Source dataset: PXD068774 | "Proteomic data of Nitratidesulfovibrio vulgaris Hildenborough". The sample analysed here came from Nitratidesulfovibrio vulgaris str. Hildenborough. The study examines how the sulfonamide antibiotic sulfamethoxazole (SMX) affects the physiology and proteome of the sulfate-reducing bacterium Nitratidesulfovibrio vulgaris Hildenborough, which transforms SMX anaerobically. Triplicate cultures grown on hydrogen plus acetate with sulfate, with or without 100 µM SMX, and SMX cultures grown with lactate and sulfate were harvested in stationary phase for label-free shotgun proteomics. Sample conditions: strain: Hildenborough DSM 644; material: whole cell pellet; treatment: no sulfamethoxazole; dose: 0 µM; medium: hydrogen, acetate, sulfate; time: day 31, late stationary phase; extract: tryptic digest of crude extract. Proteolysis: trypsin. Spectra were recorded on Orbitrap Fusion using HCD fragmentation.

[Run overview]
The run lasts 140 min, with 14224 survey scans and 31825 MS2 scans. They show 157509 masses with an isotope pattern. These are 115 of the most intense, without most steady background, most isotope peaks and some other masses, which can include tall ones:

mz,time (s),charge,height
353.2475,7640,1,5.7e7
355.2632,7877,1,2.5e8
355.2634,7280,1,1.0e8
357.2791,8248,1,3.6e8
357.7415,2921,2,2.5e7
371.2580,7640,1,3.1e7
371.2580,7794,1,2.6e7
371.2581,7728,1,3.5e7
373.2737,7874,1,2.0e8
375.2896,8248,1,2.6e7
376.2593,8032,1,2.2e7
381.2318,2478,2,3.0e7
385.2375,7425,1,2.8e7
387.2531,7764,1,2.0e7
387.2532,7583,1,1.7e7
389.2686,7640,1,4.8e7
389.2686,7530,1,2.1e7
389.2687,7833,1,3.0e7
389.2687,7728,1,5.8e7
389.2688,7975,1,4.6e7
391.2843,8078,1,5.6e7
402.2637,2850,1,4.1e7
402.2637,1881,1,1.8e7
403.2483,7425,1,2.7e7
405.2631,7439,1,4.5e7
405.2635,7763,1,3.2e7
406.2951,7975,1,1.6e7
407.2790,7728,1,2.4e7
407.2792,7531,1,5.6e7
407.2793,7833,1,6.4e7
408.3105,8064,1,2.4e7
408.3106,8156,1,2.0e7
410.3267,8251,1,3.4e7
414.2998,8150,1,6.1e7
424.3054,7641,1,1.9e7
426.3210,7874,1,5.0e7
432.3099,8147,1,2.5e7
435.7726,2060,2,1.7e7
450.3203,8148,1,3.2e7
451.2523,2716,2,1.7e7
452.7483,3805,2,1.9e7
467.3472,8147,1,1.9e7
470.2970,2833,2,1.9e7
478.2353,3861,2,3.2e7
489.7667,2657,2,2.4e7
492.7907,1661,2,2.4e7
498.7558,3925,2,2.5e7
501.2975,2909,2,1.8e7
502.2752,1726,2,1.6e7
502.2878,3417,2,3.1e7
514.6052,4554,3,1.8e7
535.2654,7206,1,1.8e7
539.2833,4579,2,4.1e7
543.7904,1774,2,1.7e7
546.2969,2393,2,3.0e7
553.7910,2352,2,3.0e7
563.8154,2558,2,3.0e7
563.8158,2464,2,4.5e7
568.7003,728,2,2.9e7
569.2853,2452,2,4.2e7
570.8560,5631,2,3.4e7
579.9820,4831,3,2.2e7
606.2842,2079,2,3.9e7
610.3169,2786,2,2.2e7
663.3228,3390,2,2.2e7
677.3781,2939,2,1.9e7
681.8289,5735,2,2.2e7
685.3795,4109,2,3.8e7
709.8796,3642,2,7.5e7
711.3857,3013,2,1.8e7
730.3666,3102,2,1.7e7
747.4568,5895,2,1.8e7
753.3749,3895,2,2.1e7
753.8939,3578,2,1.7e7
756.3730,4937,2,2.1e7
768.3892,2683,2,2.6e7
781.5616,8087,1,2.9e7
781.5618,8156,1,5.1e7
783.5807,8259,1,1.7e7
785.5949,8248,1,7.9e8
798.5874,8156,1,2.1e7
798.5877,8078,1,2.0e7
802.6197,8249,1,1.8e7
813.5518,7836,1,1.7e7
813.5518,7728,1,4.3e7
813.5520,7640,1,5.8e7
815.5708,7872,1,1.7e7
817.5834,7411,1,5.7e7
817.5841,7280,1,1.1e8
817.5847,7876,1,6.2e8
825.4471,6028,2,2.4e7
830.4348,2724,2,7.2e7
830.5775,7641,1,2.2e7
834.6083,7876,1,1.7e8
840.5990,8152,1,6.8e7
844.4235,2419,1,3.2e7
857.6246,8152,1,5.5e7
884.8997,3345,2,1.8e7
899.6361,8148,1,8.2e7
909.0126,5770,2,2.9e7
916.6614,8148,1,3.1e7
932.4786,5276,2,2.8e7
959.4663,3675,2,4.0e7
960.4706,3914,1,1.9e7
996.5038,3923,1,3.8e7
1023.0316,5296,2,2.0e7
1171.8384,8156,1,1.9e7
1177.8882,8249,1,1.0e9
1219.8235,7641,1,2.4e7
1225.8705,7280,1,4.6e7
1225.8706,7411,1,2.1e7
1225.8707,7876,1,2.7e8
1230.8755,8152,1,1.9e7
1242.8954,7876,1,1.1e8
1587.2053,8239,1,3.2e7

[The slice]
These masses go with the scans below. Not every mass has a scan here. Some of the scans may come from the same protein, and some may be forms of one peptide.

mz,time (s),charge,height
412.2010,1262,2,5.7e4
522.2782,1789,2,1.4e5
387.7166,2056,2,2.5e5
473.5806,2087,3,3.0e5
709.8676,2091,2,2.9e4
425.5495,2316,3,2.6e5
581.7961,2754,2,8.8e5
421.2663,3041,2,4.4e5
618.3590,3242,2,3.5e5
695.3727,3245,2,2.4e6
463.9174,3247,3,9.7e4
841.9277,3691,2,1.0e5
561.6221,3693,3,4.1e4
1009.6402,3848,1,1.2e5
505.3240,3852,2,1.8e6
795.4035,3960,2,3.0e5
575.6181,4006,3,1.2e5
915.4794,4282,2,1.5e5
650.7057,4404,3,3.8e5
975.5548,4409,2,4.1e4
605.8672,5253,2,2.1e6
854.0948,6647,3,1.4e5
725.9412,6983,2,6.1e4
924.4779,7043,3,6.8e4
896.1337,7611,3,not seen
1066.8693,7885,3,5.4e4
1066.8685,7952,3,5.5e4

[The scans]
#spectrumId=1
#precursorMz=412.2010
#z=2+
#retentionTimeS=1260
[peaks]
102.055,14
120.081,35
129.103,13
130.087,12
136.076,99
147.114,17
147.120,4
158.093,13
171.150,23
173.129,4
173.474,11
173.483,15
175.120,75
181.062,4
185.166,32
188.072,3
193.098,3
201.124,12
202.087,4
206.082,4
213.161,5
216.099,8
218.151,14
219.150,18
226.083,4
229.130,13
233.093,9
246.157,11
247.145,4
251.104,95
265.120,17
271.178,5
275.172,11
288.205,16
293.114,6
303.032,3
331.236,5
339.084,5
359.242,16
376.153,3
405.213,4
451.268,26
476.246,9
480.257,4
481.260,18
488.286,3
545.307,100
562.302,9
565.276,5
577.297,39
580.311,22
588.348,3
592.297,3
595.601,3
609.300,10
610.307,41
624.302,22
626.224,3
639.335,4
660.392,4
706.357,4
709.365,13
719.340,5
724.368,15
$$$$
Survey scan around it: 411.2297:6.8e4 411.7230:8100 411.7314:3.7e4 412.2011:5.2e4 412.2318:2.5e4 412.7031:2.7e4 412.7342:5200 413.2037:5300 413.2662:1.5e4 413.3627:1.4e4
First choice: DYGEIAR
P(correct): 98%
Fragment matches: 175.12 y1; 246.16 y2; 359.24 y3; 488.29 y4; 545.31 y5; 158.09 y1-NH3; 229.13 y2-NH3; 251.10 a2; 102.06 E immonium; 136.08 Y immonium

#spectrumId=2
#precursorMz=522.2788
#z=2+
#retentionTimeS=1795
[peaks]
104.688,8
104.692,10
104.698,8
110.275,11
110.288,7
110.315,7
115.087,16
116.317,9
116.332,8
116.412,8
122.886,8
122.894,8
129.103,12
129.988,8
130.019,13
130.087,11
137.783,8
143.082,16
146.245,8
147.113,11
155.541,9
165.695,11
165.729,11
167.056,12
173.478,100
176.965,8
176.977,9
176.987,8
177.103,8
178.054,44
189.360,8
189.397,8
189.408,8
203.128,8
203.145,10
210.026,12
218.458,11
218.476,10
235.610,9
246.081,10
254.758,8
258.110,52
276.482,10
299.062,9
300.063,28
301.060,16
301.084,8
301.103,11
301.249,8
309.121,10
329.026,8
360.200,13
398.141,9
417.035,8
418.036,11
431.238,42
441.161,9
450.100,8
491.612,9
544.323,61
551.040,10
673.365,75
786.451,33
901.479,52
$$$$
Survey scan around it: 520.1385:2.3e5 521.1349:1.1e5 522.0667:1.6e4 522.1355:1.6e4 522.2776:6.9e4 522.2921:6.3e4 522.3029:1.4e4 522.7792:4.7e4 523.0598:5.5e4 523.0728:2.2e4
First choice: AADLELAGQR
P(correct): 99%
Fragment matches: 360.20 y3; 431.24 y4; 544.32 y5; 673.37 y6; 786.45 y7; 901.48 y8; 143.08 b2; 258.11 b3; 115.09 a2

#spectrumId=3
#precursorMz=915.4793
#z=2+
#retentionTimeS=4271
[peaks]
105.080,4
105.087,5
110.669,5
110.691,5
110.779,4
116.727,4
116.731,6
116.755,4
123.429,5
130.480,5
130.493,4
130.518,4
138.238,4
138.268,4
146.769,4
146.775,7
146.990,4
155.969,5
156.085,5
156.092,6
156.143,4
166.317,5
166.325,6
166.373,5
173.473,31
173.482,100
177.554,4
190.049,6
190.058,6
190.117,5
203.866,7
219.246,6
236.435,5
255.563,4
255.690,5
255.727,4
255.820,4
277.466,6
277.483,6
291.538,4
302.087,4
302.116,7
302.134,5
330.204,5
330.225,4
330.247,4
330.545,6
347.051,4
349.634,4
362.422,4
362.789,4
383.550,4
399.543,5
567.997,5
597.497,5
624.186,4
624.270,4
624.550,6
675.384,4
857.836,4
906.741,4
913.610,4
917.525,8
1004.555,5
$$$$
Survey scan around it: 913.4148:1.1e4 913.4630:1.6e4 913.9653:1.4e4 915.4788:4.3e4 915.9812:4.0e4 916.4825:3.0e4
First choice: IDAVNANQSPSAVLGFAR
P(correct): 60%
Not ruled out: something unlisted - 40%
Fragment matches: 917.53 y9; 1004.56 y10

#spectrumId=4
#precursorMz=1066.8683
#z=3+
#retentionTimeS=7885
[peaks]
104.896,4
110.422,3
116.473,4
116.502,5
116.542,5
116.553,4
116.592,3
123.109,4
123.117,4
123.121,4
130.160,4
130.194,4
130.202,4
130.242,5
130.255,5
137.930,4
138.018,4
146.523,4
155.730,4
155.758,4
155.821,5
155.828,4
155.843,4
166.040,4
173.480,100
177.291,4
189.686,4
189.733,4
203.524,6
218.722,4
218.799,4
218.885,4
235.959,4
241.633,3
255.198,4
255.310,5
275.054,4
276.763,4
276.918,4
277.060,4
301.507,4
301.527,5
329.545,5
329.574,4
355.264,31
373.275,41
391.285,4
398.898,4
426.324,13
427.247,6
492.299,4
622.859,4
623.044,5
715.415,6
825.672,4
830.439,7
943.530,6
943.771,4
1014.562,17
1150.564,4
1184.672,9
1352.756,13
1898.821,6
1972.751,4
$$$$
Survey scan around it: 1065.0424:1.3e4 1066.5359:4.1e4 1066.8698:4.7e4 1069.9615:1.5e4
First choice: LTTYGESHGAGLGGVIDGC[+57.0215]PAGIALDEAVIQR selected as M+1
P(correct): 60%
Not ruled out: something unlisted - 40%
Fragment matches: 715.42 y6; 830.44 y7; 943.53 y8; 1014.56 y9; 1184.67 y11; 1352.76 y13

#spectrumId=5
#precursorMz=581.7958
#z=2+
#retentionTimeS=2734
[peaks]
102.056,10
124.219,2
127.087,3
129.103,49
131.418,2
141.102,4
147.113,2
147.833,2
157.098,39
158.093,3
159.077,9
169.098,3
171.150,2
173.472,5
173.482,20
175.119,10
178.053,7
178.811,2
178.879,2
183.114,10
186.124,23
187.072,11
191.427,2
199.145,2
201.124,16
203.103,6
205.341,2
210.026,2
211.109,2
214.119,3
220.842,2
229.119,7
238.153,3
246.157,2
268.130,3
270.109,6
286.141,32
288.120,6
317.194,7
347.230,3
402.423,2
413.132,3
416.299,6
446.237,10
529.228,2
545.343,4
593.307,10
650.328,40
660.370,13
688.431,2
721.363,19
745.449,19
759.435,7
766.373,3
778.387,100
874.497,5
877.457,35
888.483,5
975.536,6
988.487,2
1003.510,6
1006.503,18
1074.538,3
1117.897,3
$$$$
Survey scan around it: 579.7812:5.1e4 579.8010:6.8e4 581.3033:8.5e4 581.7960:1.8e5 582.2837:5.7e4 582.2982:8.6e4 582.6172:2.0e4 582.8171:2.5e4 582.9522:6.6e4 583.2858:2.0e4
First choice: GVEVGAGFEAAR
P(correct): 99%
Fragment matches: 175.12 y1; 246.16 y2; 317.19 y3; 446.24 y4; 593.31 y5; 650.33 y6; 721.36 y7; 778.39 y8; 877.46 y9; 1006.50 y10; 157.10 b2; 286.14 b3; 158.09 y1-NH3; 268.13 b3-H2O; 129.10 a2; 201.12 int(VE-CO); 211.11 int(VE-H2O); 229.12 int(VE); 102.06 E immonium

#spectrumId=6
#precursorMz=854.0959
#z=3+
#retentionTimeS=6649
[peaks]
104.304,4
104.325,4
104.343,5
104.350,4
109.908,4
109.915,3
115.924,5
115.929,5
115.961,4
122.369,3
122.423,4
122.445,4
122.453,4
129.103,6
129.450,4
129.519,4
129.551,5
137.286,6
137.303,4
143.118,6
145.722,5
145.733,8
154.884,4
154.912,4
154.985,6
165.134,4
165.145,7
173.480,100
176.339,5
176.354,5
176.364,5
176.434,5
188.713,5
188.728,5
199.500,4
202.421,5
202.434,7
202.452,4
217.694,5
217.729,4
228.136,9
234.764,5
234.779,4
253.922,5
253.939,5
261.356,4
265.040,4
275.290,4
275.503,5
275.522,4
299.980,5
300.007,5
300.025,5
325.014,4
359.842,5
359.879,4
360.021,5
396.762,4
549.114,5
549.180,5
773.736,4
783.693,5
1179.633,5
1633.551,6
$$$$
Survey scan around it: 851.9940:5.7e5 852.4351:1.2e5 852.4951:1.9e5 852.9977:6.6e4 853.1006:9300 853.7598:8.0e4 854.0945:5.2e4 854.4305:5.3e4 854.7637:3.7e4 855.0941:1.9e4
First choice: unassigned

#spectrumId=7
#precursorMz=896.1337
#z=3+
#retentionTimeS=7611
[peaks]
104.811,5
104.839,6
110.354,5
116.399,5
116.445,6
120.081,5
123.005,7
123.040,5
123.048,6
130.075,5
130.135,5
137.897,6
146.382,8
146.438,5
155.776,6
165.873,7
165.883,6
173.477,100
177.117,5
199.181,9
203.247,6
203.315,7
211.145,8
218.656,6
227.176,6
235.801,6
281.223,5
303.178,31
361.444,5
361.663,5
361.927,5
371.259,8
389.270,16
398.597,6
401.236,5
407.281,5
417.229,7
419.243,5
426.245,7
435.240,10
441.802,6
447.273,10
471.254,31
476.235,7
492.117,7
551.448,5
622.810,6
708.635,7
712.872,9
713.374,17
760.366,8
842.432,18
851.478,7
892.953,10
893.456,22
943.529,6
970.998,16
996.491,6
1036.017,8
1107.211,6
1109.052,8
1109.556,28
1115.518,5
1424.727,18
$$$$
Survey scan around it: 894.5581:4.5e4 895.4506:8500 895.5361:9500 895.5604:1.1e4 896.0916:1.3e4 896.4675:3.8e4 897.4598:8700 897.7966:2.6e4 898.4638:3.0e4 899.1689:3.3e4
First choice: LLSGVFEGVTTGTPIAFHVENVDQR
P(correct): 90%
Fragment matches: 303.18 y2; 760.37 y6; 996.49 y8; 1424.73 y12; 712.87 y12 2+; 842.43 y15 2+; 892.95 y16 2+; 971.00 y18 2+; 1109.05 y20 2+; 227.18 b2; 199.18 a2; 120.08 F immonium

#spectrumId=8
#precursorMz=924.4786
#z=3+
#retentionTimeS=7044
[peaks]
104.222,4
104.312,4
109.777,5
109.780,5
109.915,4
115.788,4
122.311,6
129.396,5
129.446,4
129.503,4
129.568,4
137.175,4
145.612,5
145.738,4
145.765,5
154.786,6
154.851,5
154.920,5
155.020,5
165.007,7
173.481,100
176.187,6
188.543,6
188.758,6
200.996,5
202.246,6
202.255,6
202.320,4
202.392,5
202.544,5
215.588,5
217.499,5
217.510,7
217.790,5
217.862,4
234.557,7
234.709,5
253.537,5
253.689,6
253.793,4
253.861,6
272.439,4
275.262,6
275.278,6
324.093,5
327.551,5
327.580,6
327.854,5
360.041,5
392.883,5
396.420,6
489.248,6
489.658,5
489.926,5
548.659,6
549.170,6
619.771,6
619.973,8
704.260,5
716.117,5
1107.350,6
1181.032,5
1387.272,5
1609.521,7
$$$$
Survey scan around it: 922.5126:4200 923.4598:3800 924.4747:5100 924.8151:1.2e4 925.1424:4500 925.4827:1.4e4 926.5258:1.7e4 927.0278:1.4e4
First choice: not identified

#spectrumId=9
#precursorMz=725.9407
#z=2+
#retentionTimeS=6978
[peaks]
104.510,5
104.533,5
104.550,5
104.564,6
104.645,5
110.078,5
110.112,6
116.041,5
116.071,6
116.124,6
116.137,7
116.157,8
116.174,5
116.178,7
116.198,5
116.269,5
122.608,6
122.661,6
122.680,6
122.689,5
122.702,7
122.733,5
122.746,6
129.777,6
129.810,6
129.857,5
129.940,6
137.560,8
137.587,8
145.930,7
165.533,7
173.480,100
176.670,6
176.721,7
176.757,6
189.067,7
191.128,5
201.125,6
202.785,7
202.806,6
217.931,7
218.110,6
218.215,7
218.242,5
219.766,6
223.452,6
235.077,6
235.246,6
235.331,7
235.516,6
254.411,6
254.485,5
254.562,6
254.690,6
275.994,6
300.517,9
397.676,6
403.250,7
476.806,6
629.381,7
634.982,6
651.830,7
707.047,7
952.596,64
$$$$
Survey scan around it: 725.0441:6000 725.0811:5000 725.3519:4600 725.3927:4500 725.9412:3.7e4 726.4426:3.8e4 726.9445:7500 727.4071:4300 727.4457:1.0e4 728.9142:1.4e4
First choice: LAGTGVPLLGINLGR
P(correct): 30%
Not ruled out: something unlisted - 70%
Fragment matches: 629.38 y6; 952.60 y9; 476.81 y9 2+

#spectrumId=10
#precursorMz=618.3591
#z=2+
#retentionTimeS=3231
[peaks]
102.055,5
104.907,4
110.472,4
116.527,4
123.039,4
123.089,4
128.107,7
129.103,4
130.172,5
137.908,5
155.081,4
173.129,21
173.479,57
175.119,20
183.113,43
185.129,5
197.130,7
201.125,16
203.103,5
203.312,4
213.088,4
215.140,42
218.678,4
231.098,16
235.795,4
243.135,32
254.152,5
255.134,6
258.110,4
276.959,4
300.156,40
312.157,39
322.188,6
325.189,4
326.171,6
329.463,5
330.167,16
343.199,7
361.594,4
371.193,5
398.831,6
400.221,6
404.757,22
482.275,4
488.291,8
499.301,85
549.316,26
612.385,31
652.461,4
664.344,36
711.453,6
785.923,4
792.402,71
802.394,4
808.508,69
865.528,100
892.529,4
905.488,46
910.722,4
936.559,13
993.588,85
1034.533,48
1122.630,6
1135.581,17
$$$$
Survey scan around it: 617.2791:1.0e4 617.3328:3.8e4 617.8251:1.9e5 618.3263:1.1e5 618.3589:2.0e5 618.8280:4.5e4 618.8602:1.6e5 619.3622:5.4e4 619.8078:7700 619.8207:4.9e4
First choice: LEGAGPVLPQVR
P(correct): 99%
Fragment matches: 175.12 y1; 499.30 y4; 612.39 y5; 711.45 y6; 808.51 y7; 404.76 y7 2+; 865.53 y8; 936.56 y9; 993.59 y10; 1122.63 y11; 243.14 b2; 300.16 b3; 371.19 b4; 482.28 y4-NH3; 215.14 a2; 343.20 a4; 155.08 int(GP); 197.13 int(PV); 254.15 int(GPV); 258.11 int(EGA); 325.19 int(PQV); 102.06 E immonium
Probable second peptide in the scan: VTEIQDNLFR (2+), giving 201.13 b2; 322.19 y2; 330.17 b3; 549.32 y4; 664.34 y5; 792.40 y6; 905.49 y7; 1034.53 y8; 1135.58 y9

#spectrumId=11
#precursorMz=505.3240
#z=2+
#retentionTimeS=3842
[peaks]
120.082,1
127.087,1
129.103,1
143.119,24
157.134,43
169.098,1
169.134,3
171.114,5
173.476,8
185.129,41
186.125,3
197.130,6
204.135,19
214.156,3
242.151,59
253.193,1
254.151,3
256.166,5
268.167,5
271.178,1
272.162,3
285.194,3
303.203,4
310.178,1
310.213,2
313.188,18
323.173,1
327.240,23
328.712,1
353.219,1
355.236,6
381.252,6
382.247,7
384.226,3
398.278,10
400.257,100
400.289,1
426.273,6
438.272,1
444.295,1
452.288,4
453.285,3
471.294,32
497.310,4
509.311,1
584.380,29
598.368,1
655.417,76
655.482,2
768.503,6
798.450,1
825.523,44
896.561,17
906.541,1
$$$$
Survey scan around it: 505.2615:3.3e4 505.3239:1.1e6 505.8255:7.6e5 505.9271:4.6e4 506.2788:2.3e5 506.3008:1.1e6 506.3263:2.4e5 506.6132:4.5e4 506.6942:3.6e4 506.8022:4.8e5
First choice: LAGIALAPVGK
P(correct): 99%
Fragment matches: 204.14 y2; 303.20 y3; 400.26 y4; 471.29 y5; 584.38 y6; 655.42 y7; 768.50 y8; 825.52 y9; 896.56 y10; 185.13 b2; 242.15 b3; 355.24 b4; 426.27 b5; 129.10 y1-H2O; 186.13 y2-H2O; 285.19 y3-H2O; 382.25 y4-H2O; 157.13 a2; 214.16 a3; 327.24 a4; 398.28 a5; 143.12 int(GI-CO); 169.10 int(AP); 169.13 int(PV-CO); 171.11 int(GI); 197.13 int(PV); 254.15 int(PVG); 256.17 int(ALA); 268.17 int(APV); 313.19 int(AGIA); 353.22 int(ALAP); 381.25 int(LAPV)

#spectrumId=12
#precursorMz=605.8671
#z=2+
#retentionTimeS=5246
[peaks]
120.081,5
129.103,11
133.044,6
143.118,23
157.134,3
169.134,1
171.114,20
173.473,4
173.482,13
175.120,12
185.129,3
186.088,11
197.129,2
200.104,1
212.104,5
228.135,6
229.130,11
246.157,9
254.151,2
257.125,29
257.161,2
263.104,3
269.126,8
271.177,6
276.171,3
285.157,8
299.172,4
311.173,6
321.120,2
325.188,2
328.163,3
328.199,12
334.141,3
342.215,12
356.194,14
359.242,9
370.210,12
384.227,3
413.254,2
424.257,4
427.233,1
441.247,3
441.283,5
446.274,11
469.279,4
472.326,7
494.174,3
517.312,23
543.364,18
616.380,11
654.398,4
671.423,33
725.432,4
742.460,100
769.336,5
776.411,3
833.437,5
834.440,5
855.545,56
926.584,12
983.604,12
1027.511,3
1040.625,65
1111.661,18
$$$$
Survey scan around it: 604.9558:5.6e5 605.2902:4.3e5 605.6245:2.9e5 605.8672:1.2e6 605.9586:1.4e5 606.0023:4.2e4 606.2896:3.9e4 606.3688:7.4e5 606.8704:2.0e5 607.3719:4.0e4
First choice: VAGGAIAQALLAR
P(correct): 99%
Fragment matches: 175.12 y1; 246.16 y2; 359.24 y3; 472.33 y4; 543.36 y5; 671.42 y6; 742.46 y7; 855.55 y8; 926.58 y9; 983.60 y10; 1040.63 y11; 1111.66 y12; 171.11 b2; 228.14 b3; 285.16 b4; 356.19 b5; 469.28 b6; 229.13 y2-NH3; 342.22 y3-NH3; 654.40 y6-NH3; 725.43 y7-NH3; 143.12 a2; 257.16 a4; 328.20 a5; 441.28 a6; 157.13 int(AI-CO); 185.13 int(AI); 186.09 int(AGG); 200.10 int(AQ); 257.13 int(AGGA); 299.17 int(GGAI); 384.23 int(AIAQ)
Probable second peptide in the scan: FKFDAC[+57.0215]PNGC[+57.0215]VASIAR (3+), giving 276.17 b2; 446.27 y4; 517.31 y5; 616.38 y6; 769.34 b6; 776.41 y7; 833.44 y8

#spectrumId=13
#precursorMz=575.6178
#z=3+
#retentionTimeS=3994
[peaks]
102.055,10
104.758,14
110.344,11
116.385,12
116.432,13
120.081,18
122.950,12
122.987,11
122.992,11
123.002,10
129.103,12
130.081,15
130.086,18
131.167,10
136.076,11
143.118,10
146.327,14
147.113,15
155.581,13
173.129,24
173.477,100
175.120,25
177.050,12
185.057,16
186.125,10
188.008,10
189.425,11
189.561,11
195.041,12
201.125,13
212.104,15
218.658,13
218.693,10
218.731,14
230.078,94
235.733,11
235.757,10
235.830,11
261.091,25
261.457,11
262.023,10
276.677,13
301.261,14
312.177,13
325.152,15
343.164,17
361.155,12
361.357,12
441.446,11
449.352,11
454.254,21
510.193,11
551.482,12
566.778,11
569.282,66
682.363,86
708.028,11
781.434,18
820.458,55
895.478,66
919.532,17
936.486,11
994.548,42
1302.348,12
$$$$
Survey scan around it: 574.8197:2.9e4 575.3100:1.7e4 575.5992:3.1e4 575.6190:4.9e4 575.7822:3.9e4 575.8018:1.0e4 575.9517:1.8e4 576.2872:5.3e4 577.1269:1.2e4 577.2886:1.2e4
First choice: DNLQMEVNVIDAAHR
P(correct): 99%
Fragment matches: 175.12 y1; 312.18 y2; 454.25 y4; 569.28 y5; 682.36 y6; 781.43 y7; 895.48 y8; 994.55 y9; 230.08 b2; 343.16 b3; 325.15 b3-H2O; 102.06 E immonium

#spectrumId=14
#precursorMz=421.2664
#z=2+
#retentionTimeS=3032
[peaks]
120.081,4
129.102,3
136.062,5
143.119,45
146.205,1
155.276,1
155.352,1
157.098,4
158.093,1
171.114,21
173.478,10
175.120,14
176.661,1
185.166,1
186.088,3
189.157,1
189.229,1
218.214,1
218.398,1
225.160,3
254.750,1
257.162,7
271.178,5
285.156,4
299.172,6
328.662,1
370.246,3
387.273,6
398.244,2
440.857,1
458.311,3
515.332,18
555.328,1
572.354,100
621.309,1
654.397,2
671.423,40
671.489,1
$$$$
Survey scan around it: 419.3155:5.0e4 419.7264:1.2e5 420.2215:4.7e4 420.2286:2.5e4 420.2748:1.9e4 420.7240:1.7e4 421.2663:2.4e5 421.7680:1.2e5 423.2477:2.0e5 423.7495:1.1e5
First choice: GLVGGAIVR
P(correct): 99%
Fragment matches: 175.12 y1; 387.27 y3; 458.31 y4; 515.33 y5; 572.35 y6; 671.42 y7; 171.11 b2; 158.09 y1-NH3; 257.16 y2-NH3; 370.25 y3-NH3; 555.33 y6-NH3; 654.40 y7-NH3; 143.12 a2; 129.10 int(VG-CO); 157.10 int(VG); 186.09 int(GGA); 285.16 int(VGGA); 299.17 int(GGAI)

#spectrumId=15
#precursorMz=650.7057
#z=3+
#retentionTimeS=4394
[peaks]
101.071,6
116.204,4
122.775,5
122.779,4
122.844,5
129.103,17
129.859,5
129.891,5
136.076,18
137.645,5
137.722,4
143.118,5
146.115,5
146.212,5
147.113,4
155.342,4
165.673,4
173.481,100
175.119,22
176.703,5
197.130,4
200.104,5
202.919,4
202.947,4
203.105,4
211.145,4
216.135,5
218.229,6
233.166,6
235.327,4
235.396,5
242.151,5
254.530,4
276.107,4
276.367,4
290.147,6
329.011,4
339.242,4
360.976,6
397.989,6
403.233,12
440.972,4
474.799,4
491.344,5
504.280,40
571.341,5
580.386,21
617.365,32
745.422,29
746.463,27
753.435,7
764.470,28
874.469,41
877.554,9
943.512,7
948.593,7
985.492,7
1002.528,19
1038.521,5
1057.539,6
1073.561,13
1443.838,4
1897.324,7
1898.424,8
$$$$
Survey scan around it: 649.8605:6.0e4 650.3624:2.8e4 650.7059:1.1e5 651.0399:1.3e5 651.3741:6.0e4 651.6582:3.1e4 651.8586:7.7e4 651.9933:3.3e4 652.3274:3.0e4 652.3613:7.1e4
First choice: AAVKPIPSIAQEQITIDR
P(correct): 99%
Fragment matches: 175.12 y1; 290.15 y2; 403.23 y3; 504.28 y4; 617.37 y5; 745.42 y6; 874.47 y7; 1002.53 y8; 1073.56 y9; 242.15 b3; 580.39 b6; 764.47 b8; 877.55 b9; 948.59 b10; 474.80 b10 2+; 985.49 y8-NH3; 746.46 b8-H2O; 200.10 int(AQ); 211.15 int(PI); 339.24 int(KPI); 101.07 Q immonium

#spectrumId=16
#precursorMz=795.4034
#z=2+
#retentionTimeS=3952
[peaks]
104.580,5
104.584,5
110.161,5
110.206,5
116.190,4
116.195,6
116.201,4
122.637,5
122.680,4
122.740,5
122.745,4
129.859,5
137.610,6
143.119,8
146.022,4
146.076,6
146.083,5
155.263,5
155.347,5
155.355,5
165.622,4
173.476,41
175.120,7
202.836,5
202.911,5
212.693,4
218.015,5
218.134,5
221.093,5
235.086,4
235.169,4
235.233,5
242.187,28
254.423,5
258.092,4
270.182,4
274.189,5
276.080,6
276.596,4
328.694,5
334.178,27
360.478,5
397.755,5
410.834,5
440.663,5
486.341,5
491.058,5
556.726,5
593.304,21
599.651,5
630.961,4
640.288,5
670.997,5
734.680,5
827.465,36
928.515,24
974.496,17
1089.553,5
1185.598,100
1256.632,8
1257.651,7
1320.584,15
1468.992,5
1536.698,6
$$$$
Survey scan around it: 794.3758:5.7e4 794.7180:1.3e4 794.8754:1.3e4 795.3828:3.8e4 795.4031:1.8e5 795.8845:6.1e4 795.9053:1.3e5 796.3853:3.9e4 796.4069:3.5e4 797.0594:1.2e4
First choice: YGIAPC[+57.0215]TPEDLVVR
P(correct): 99%
Fragment matches: 175.12 y1; 274.19 y2; 486.34 y4; 827.47 y7; 928.52 y8; 1185.60 y10; 593.30 y10 2+; 1256.63 y11; 221.09 b2; 334.18 b3; 258.09 int(PC[+57.0215])

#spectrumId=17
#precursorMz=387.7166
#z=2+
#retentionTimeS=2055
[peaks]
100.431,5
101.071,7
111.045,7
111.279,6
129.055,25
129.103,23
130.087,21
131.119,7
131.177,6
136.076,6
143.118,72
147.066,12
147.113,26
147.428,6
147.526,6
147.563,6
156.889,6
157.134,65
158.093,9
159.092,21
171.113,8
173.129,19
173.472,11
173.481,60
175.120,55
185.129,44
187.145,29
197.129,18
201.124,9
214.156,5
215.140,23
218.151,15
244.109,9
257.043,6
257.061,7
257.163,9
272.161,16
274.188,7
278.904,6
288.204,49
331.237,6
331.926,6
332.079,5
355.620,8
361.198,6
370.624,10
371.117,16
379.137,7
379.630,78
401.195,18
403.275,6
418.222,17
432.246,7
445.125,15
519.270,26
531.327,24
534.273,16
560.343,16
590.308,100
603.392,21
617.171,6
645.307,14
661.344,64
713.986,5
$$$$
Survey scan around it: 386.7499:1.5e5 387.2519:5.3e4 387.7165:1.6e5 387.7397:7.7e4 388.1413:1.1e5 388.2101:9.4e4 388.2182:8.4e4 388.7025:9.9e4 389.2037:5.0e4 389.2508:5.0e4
First choice: LAATGWR
P(correct): 99%
Fragment matches: 175.12 y1; 361.20 y2; 418.22 y3; 519.27 y4; 590.31 y5; 661.34 y6; 185.13 b2; 158.09 y1-NH3; 401.20 y3-NH3; 157.13 a2; 159.09 W immonium

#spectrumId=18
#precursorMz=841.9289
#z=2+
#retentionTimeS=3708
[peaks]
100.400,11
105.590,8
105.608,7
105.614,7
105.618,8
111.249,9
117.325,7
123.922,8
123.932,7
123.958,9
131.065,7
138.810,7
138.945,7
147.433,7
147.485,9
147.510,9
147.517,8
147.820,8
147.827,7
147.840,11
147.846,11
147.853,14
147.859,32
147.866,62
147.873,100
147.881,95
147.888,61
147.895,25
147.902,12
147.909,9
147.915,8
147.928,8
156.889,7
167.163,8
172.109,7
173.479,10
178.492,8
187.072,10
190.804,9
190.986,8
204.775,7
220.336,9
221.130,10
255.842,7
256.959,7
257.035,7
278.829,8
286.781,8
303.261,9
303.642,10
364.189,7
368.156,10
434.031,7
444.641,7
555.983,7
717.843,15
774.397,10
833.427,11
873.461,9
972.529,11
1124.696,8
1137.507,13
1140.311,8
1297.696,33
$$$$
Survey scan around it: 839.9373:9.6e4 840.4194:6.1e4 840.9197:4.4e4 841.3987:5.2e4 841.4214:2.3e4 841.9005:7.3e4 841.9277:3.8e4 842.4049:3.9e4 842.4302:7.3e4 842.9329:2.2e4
First choice: QAGEPEVVVWGTGTPR
P(correct): 90%
Fragment matches: 774.40 y7; 873.46 y8; 972.53 y9; 1297.70 y12; 368.16 b4-H2O; 172.11 a2; 833.43 parent-NH3 2+

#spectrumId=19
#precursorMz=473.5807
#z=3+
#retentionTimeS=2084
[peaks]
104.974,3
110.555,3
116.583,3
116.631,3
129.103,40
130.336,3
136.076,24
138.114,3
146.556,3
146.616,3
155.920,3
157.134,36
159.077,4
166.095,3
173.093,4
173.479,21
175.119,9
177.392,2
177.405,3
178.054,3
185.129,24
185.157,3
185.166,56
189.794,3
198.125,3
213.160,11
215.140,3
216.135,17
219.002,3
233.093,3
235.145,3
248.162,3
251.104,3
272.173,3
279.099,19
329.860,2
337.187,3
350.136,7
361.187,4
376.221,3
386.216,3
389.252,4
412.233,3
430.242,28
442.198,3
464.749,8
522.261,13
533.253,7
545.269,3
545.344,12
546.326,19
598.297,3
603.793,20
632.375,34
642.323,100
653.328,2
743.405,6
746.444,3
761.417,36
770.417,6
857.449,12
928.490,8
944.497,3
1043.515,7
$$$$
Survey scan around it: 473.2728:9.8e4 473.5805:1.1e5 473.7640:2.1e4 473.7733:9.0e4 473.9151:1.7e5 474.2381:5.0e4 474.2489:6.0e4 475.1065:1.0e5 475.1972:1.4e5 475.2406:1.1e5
First choice: IVYDASKPDGTPR
P(correct): 99%
Fragment matches: 175.12 y1; 272.17 y2; 430.24 y4; 545.27 y5; 642.32 y6; 770.42 y7; 857.45 y8; 928.49 y9; 464.75 y9 2+; 1043.52 y10; 522.26 y10 2+; 603.79 y11 2+; 653.33 y12 2+; 213.16 b2; 376.22 b3; 412.23 y4-H2O; 185.17 a2; 159.08 int(AS); 198.13 int(SK-H2O); 216.14 int(SK); 251.10 int(YD-CO); 279.10 int(YD); 350.14 int(YDA); 136.08 Y immonium
Probable second peptide in the scan: ALESGVTLR (2+), giving 185.13 b2; 389.25 y3; 545.34 y5; 632.38 y6; 761.42 y7

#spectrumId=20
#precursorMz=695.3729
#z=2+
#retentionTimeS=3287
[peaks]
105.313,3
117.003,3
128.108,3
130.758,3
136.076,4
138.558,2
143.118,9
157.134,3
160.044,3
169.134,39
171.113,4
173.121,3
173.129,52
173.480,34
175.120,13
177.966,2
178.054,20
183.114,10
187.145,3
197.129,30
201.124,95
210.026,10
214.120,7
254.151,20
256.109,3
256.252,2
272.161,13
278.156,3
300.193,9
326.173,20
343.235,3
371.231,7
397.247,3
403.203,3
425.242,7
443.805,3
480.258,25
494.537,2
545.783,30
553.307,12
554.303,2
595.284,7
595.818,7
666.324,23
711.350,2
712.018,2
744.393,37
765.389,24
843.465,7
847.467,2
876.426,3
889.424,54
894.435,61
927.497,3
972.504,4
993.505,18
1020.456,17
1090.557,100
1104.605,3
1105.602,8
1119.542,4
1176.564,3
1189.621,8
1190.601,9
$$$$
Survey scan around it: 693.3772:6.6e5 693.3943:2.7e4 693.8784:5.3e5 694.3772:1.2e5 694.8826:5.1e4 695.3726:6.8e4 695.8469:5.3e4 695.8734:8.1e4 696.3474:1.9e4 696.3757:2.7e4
First choice: TVVPVEVADAAYR
P(correct): 99%
Fragment matches: 175.12 y1; 480.26 y4; 595.28 y5; 666.32 y6; 765.39 y7; 894.44 y8; 993.51 y9; 1090.56 y10; 545.78 y10 2+; 1189.62 y11; 201.12 b2; 300.19 b3; 397.25 b4; 876.43 y8-H2O; 183.11 b2-H2O; 173.13 a2; 143.12 int(VA-CO); 169.13 int(VP-CO); 171.11 int(VA); 197.13 int(VP); 326.17 int(PVE); 425.24 int(VPVE); 136.08 Y immonium

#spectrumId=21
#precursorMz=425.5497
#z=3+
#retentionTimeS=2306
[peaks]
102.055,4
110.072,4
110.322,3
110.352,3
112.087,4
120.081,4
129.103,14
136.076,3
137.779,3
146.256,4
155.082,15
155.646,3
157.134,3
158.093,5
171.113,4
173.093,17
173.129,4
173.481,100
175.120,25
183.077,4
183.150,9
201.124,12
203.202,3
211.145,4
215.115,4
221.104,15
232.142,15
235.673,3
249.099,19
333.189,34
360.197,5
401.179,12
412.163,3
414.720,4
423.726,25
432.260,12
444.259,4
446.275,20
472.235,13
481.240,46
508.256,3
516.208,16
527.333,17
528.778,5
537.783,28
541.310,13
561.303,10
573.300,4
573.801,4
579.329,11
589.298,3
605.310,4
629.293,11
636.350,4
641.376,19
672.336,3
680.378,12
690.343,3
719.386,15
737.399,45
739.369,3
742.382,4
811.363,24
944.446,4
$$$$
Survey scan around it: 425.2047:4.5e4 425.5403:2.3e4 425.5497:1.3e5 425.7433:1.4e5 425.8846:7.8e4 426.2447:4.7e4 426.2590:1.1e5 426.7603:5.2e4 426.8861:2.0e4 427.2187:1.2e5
First choice: EAIDREDLTGR
P(correct): 99%
Fragment matches: 175.12 y1; 232.14 y2; 333.19 y3; 446.28 y4; 561.30 y5; 690.34 y6; 423.73 y7 2+; 481.24 y8 2+; 537.78 y9 2+; 573.30 y10 2+; 158.09 y1-NH3; 215.12 y2-NH3; 672.34 y6-H2O; 414.72 y7-H2O 2+; 944.45 y8-NH3; 472.24 y8-H2O 2+; 528.78 y9-H2O 2+; 183.08 b2-H2O; 811.36 b7-H2O; 102.06 a1; 173.09 a2; 401.18 int(DRE); 516.21 int(DRED); 112.09 R-NH3 immonium; 573.80 y10 2+ isotope
Probable second peptide in the scan: IGTFTGVR (2+), giving 171.11 b2; 432.26 y4; 579.33 y5; 680.38 y6; 737.40 y7

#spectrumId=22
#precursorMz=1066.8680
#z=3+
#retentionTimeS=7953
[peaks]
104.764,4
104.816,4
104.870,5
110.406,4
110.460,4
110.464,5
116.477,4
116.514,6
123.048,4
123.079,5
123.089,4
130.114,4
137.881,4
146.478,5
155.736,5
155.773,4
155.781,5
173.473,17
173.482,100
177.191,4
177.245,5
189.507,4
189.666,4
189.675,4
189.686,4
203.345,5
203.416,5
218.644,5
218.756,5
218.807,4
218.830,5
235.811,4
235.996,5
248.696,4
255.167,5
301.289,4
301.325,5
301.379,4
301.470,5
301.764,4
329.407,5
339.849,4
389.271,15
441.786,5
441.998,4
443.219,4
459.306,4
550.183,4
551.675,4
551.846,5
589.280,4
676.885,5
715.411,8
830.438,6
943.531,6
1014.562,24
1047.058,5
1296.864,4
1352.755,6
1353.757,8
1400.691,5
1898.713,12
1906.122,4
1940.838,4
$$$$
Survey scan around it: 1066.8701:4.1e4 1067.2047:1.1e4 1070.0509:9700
First choice: LTTYGESHGAGLGGVIDGC[+57.0215]PAGIALDEAVIQR selected as M+1
P(correct): 60%
Not ruled out: something unlisted - 40%
Fragment matches: 715.41 y6; 830.44 y7; 943.53 y8; 1014.56 y9; 1352.76 y13; 676.89 y13 2+; 1400.69 b15; 1353.76 y13 isotope

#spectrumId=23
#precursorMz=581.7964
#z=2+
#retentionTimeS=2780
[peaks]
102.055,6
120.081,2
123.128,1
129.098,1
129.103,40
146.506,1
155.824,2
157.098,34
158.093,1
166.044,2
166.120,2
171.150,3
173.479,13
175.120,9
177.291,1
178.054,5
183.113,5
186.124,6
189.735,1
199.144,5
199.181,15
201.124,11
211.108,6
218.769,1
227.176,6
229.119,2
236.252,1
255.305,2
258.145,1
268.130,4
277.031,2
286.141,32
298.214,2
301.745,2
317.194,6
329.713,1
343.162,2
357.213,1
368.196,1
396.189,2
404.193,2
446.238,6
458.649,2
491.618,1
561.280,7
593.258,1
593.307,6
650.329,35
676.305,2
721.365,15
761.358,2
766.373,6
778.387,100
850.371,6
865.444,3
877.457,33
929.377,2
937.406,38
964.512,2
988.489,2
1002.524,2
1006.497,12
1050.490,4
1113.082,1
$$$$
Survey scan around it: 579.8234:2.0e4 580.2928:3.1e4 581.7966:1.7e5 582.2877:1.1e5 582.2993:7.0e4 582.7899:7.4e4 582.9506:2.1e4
Same precursor as scan 5. The peaks in common include scan 5's y3, y4, y5, y6, y7, y8, y9 and y10.
First choice: GVEVGAGFEAAR
P(correct): 99%
Fragment matches: 175.12 y1; 317.19 y3; 446.24 y4; 593.31 y5; 650.33 y6; 721.37 y7; 778.39 y8; 877.46 y9; 1006.50 y10; 157.10 b2; 286.14 b3; 158.09 y1-NH3; 761.36 y8-NH3; 268.13 b3-H2O; 129.10 a2; 258.15 a3; 201.12 int(VE-CO); 211.11 int(VE-H2O); 229.12 int(VE); 102.06 E immonium; 120.08 F immonium

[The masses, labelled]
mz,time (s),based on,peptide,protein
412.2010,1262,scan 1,DYGEIAR,aroC
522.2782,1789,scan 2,AADLELAGQR,Uncharacterized protein (Q72D95)
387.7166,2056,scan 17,LAATGWR,wcaG
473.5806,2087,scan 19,IVYDASKPDGTPR,wcaG
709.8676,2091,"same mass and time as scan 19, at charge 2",IVYDASKPDGTPR,wcaG
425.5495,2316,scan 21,EAIDREDLTGR,"Membrane protein, putative (Q72B74)"
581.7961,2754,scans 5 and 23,GVEVGAGFEAAR,aroC
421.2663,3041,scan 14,GLVGGAIVR,wcaG
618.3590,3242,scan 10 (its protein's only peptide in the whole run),LEGAGPVLPQVR,panB (rests on one peptide)
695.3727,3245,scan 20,TVVPVEVADAAYR,"Membrane protein, putative (Q72B74)"
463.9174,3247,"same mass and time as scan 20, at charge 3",TVVPVEVADAAYR,"Membrane protein, putative (Q72B74)"
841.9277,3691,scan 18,QAGEPEVVVWGTGTPR,wcaG
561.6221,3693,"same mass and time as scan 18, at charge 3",QAGEPEVVVWGTGTPR,wcaG
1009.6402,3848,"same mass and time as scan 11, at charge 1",LAGIALAPVGK,"Membrane protein, putative (Q72B74)"
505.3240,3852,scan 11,LAGIALAPVGK,"Membrane protein, putative (Q72B74)"
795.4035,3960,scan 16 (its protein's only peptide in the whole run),YGIAPC[+57.0215]TPEDLVVR,trpD (rests on one peptide)
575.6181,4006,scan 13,DNLQMEVNVIDAAHR,wcaG
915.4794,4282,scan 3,IDAVNANQSPSAVLGFAR (uncertain),"Uncharacterized protein (Q72D95), if the peptide is right"
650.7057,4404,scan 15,AAVKPIPSIAQEQITIDR,aroC
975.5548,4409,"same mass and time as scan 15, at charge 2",AAVKPIPSIAQEQITIDR,aroC
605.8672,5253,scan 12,VAGGAIAQALLAR,aroC
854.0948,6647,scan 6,unassigned,-
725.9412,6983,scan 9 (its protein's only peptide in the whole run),LAGTGVPLLGINLGR (only a guess),"nadK, if the peptide is right (rests on one peptide)"
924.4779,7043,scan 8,unassigned,-
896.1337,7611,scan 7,LLSGVFEGVTTGTPIAFHVENVDQR,aroC
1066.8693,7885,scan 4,LTTYGESHGAGLGGVIDGC[+57.0215]PAGIALDEAVIQR selected as M+1 (uncertain),"aroC, if the peptide is right"
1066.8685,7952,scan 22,LTTYGESHGAGLGGVIDGC[+57.0215]PAGIALDEAVIQR selected as M+1 (uncertain),"aroC, if the peptide is right"

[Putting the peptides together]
- Scans 1, 5, 7, 12, 15 and 23: 5 peptides of Chorismate synthase (aroC, Q72DN5). These scans cover residues 67-91, 94-100, 135-147, 241-252 and 289-306 of its 354 residues. Scans 4 and 22 may belong here too.
- Scans 11, 20 and 21: 3 peptides of Membrane protein, putative (DVU_1762, Q72B74). These scans cover residues 55-65 and 116-139 of its 152 residues.
- Scans 13, 14, 17, 18 and 19: 5 peptides of GDP-L-fucose synthase (wcaG, Q72FX3). These scans cover residues 14-22, 83-97, 194-209, 262-274 and 282-288 of its 323 residues.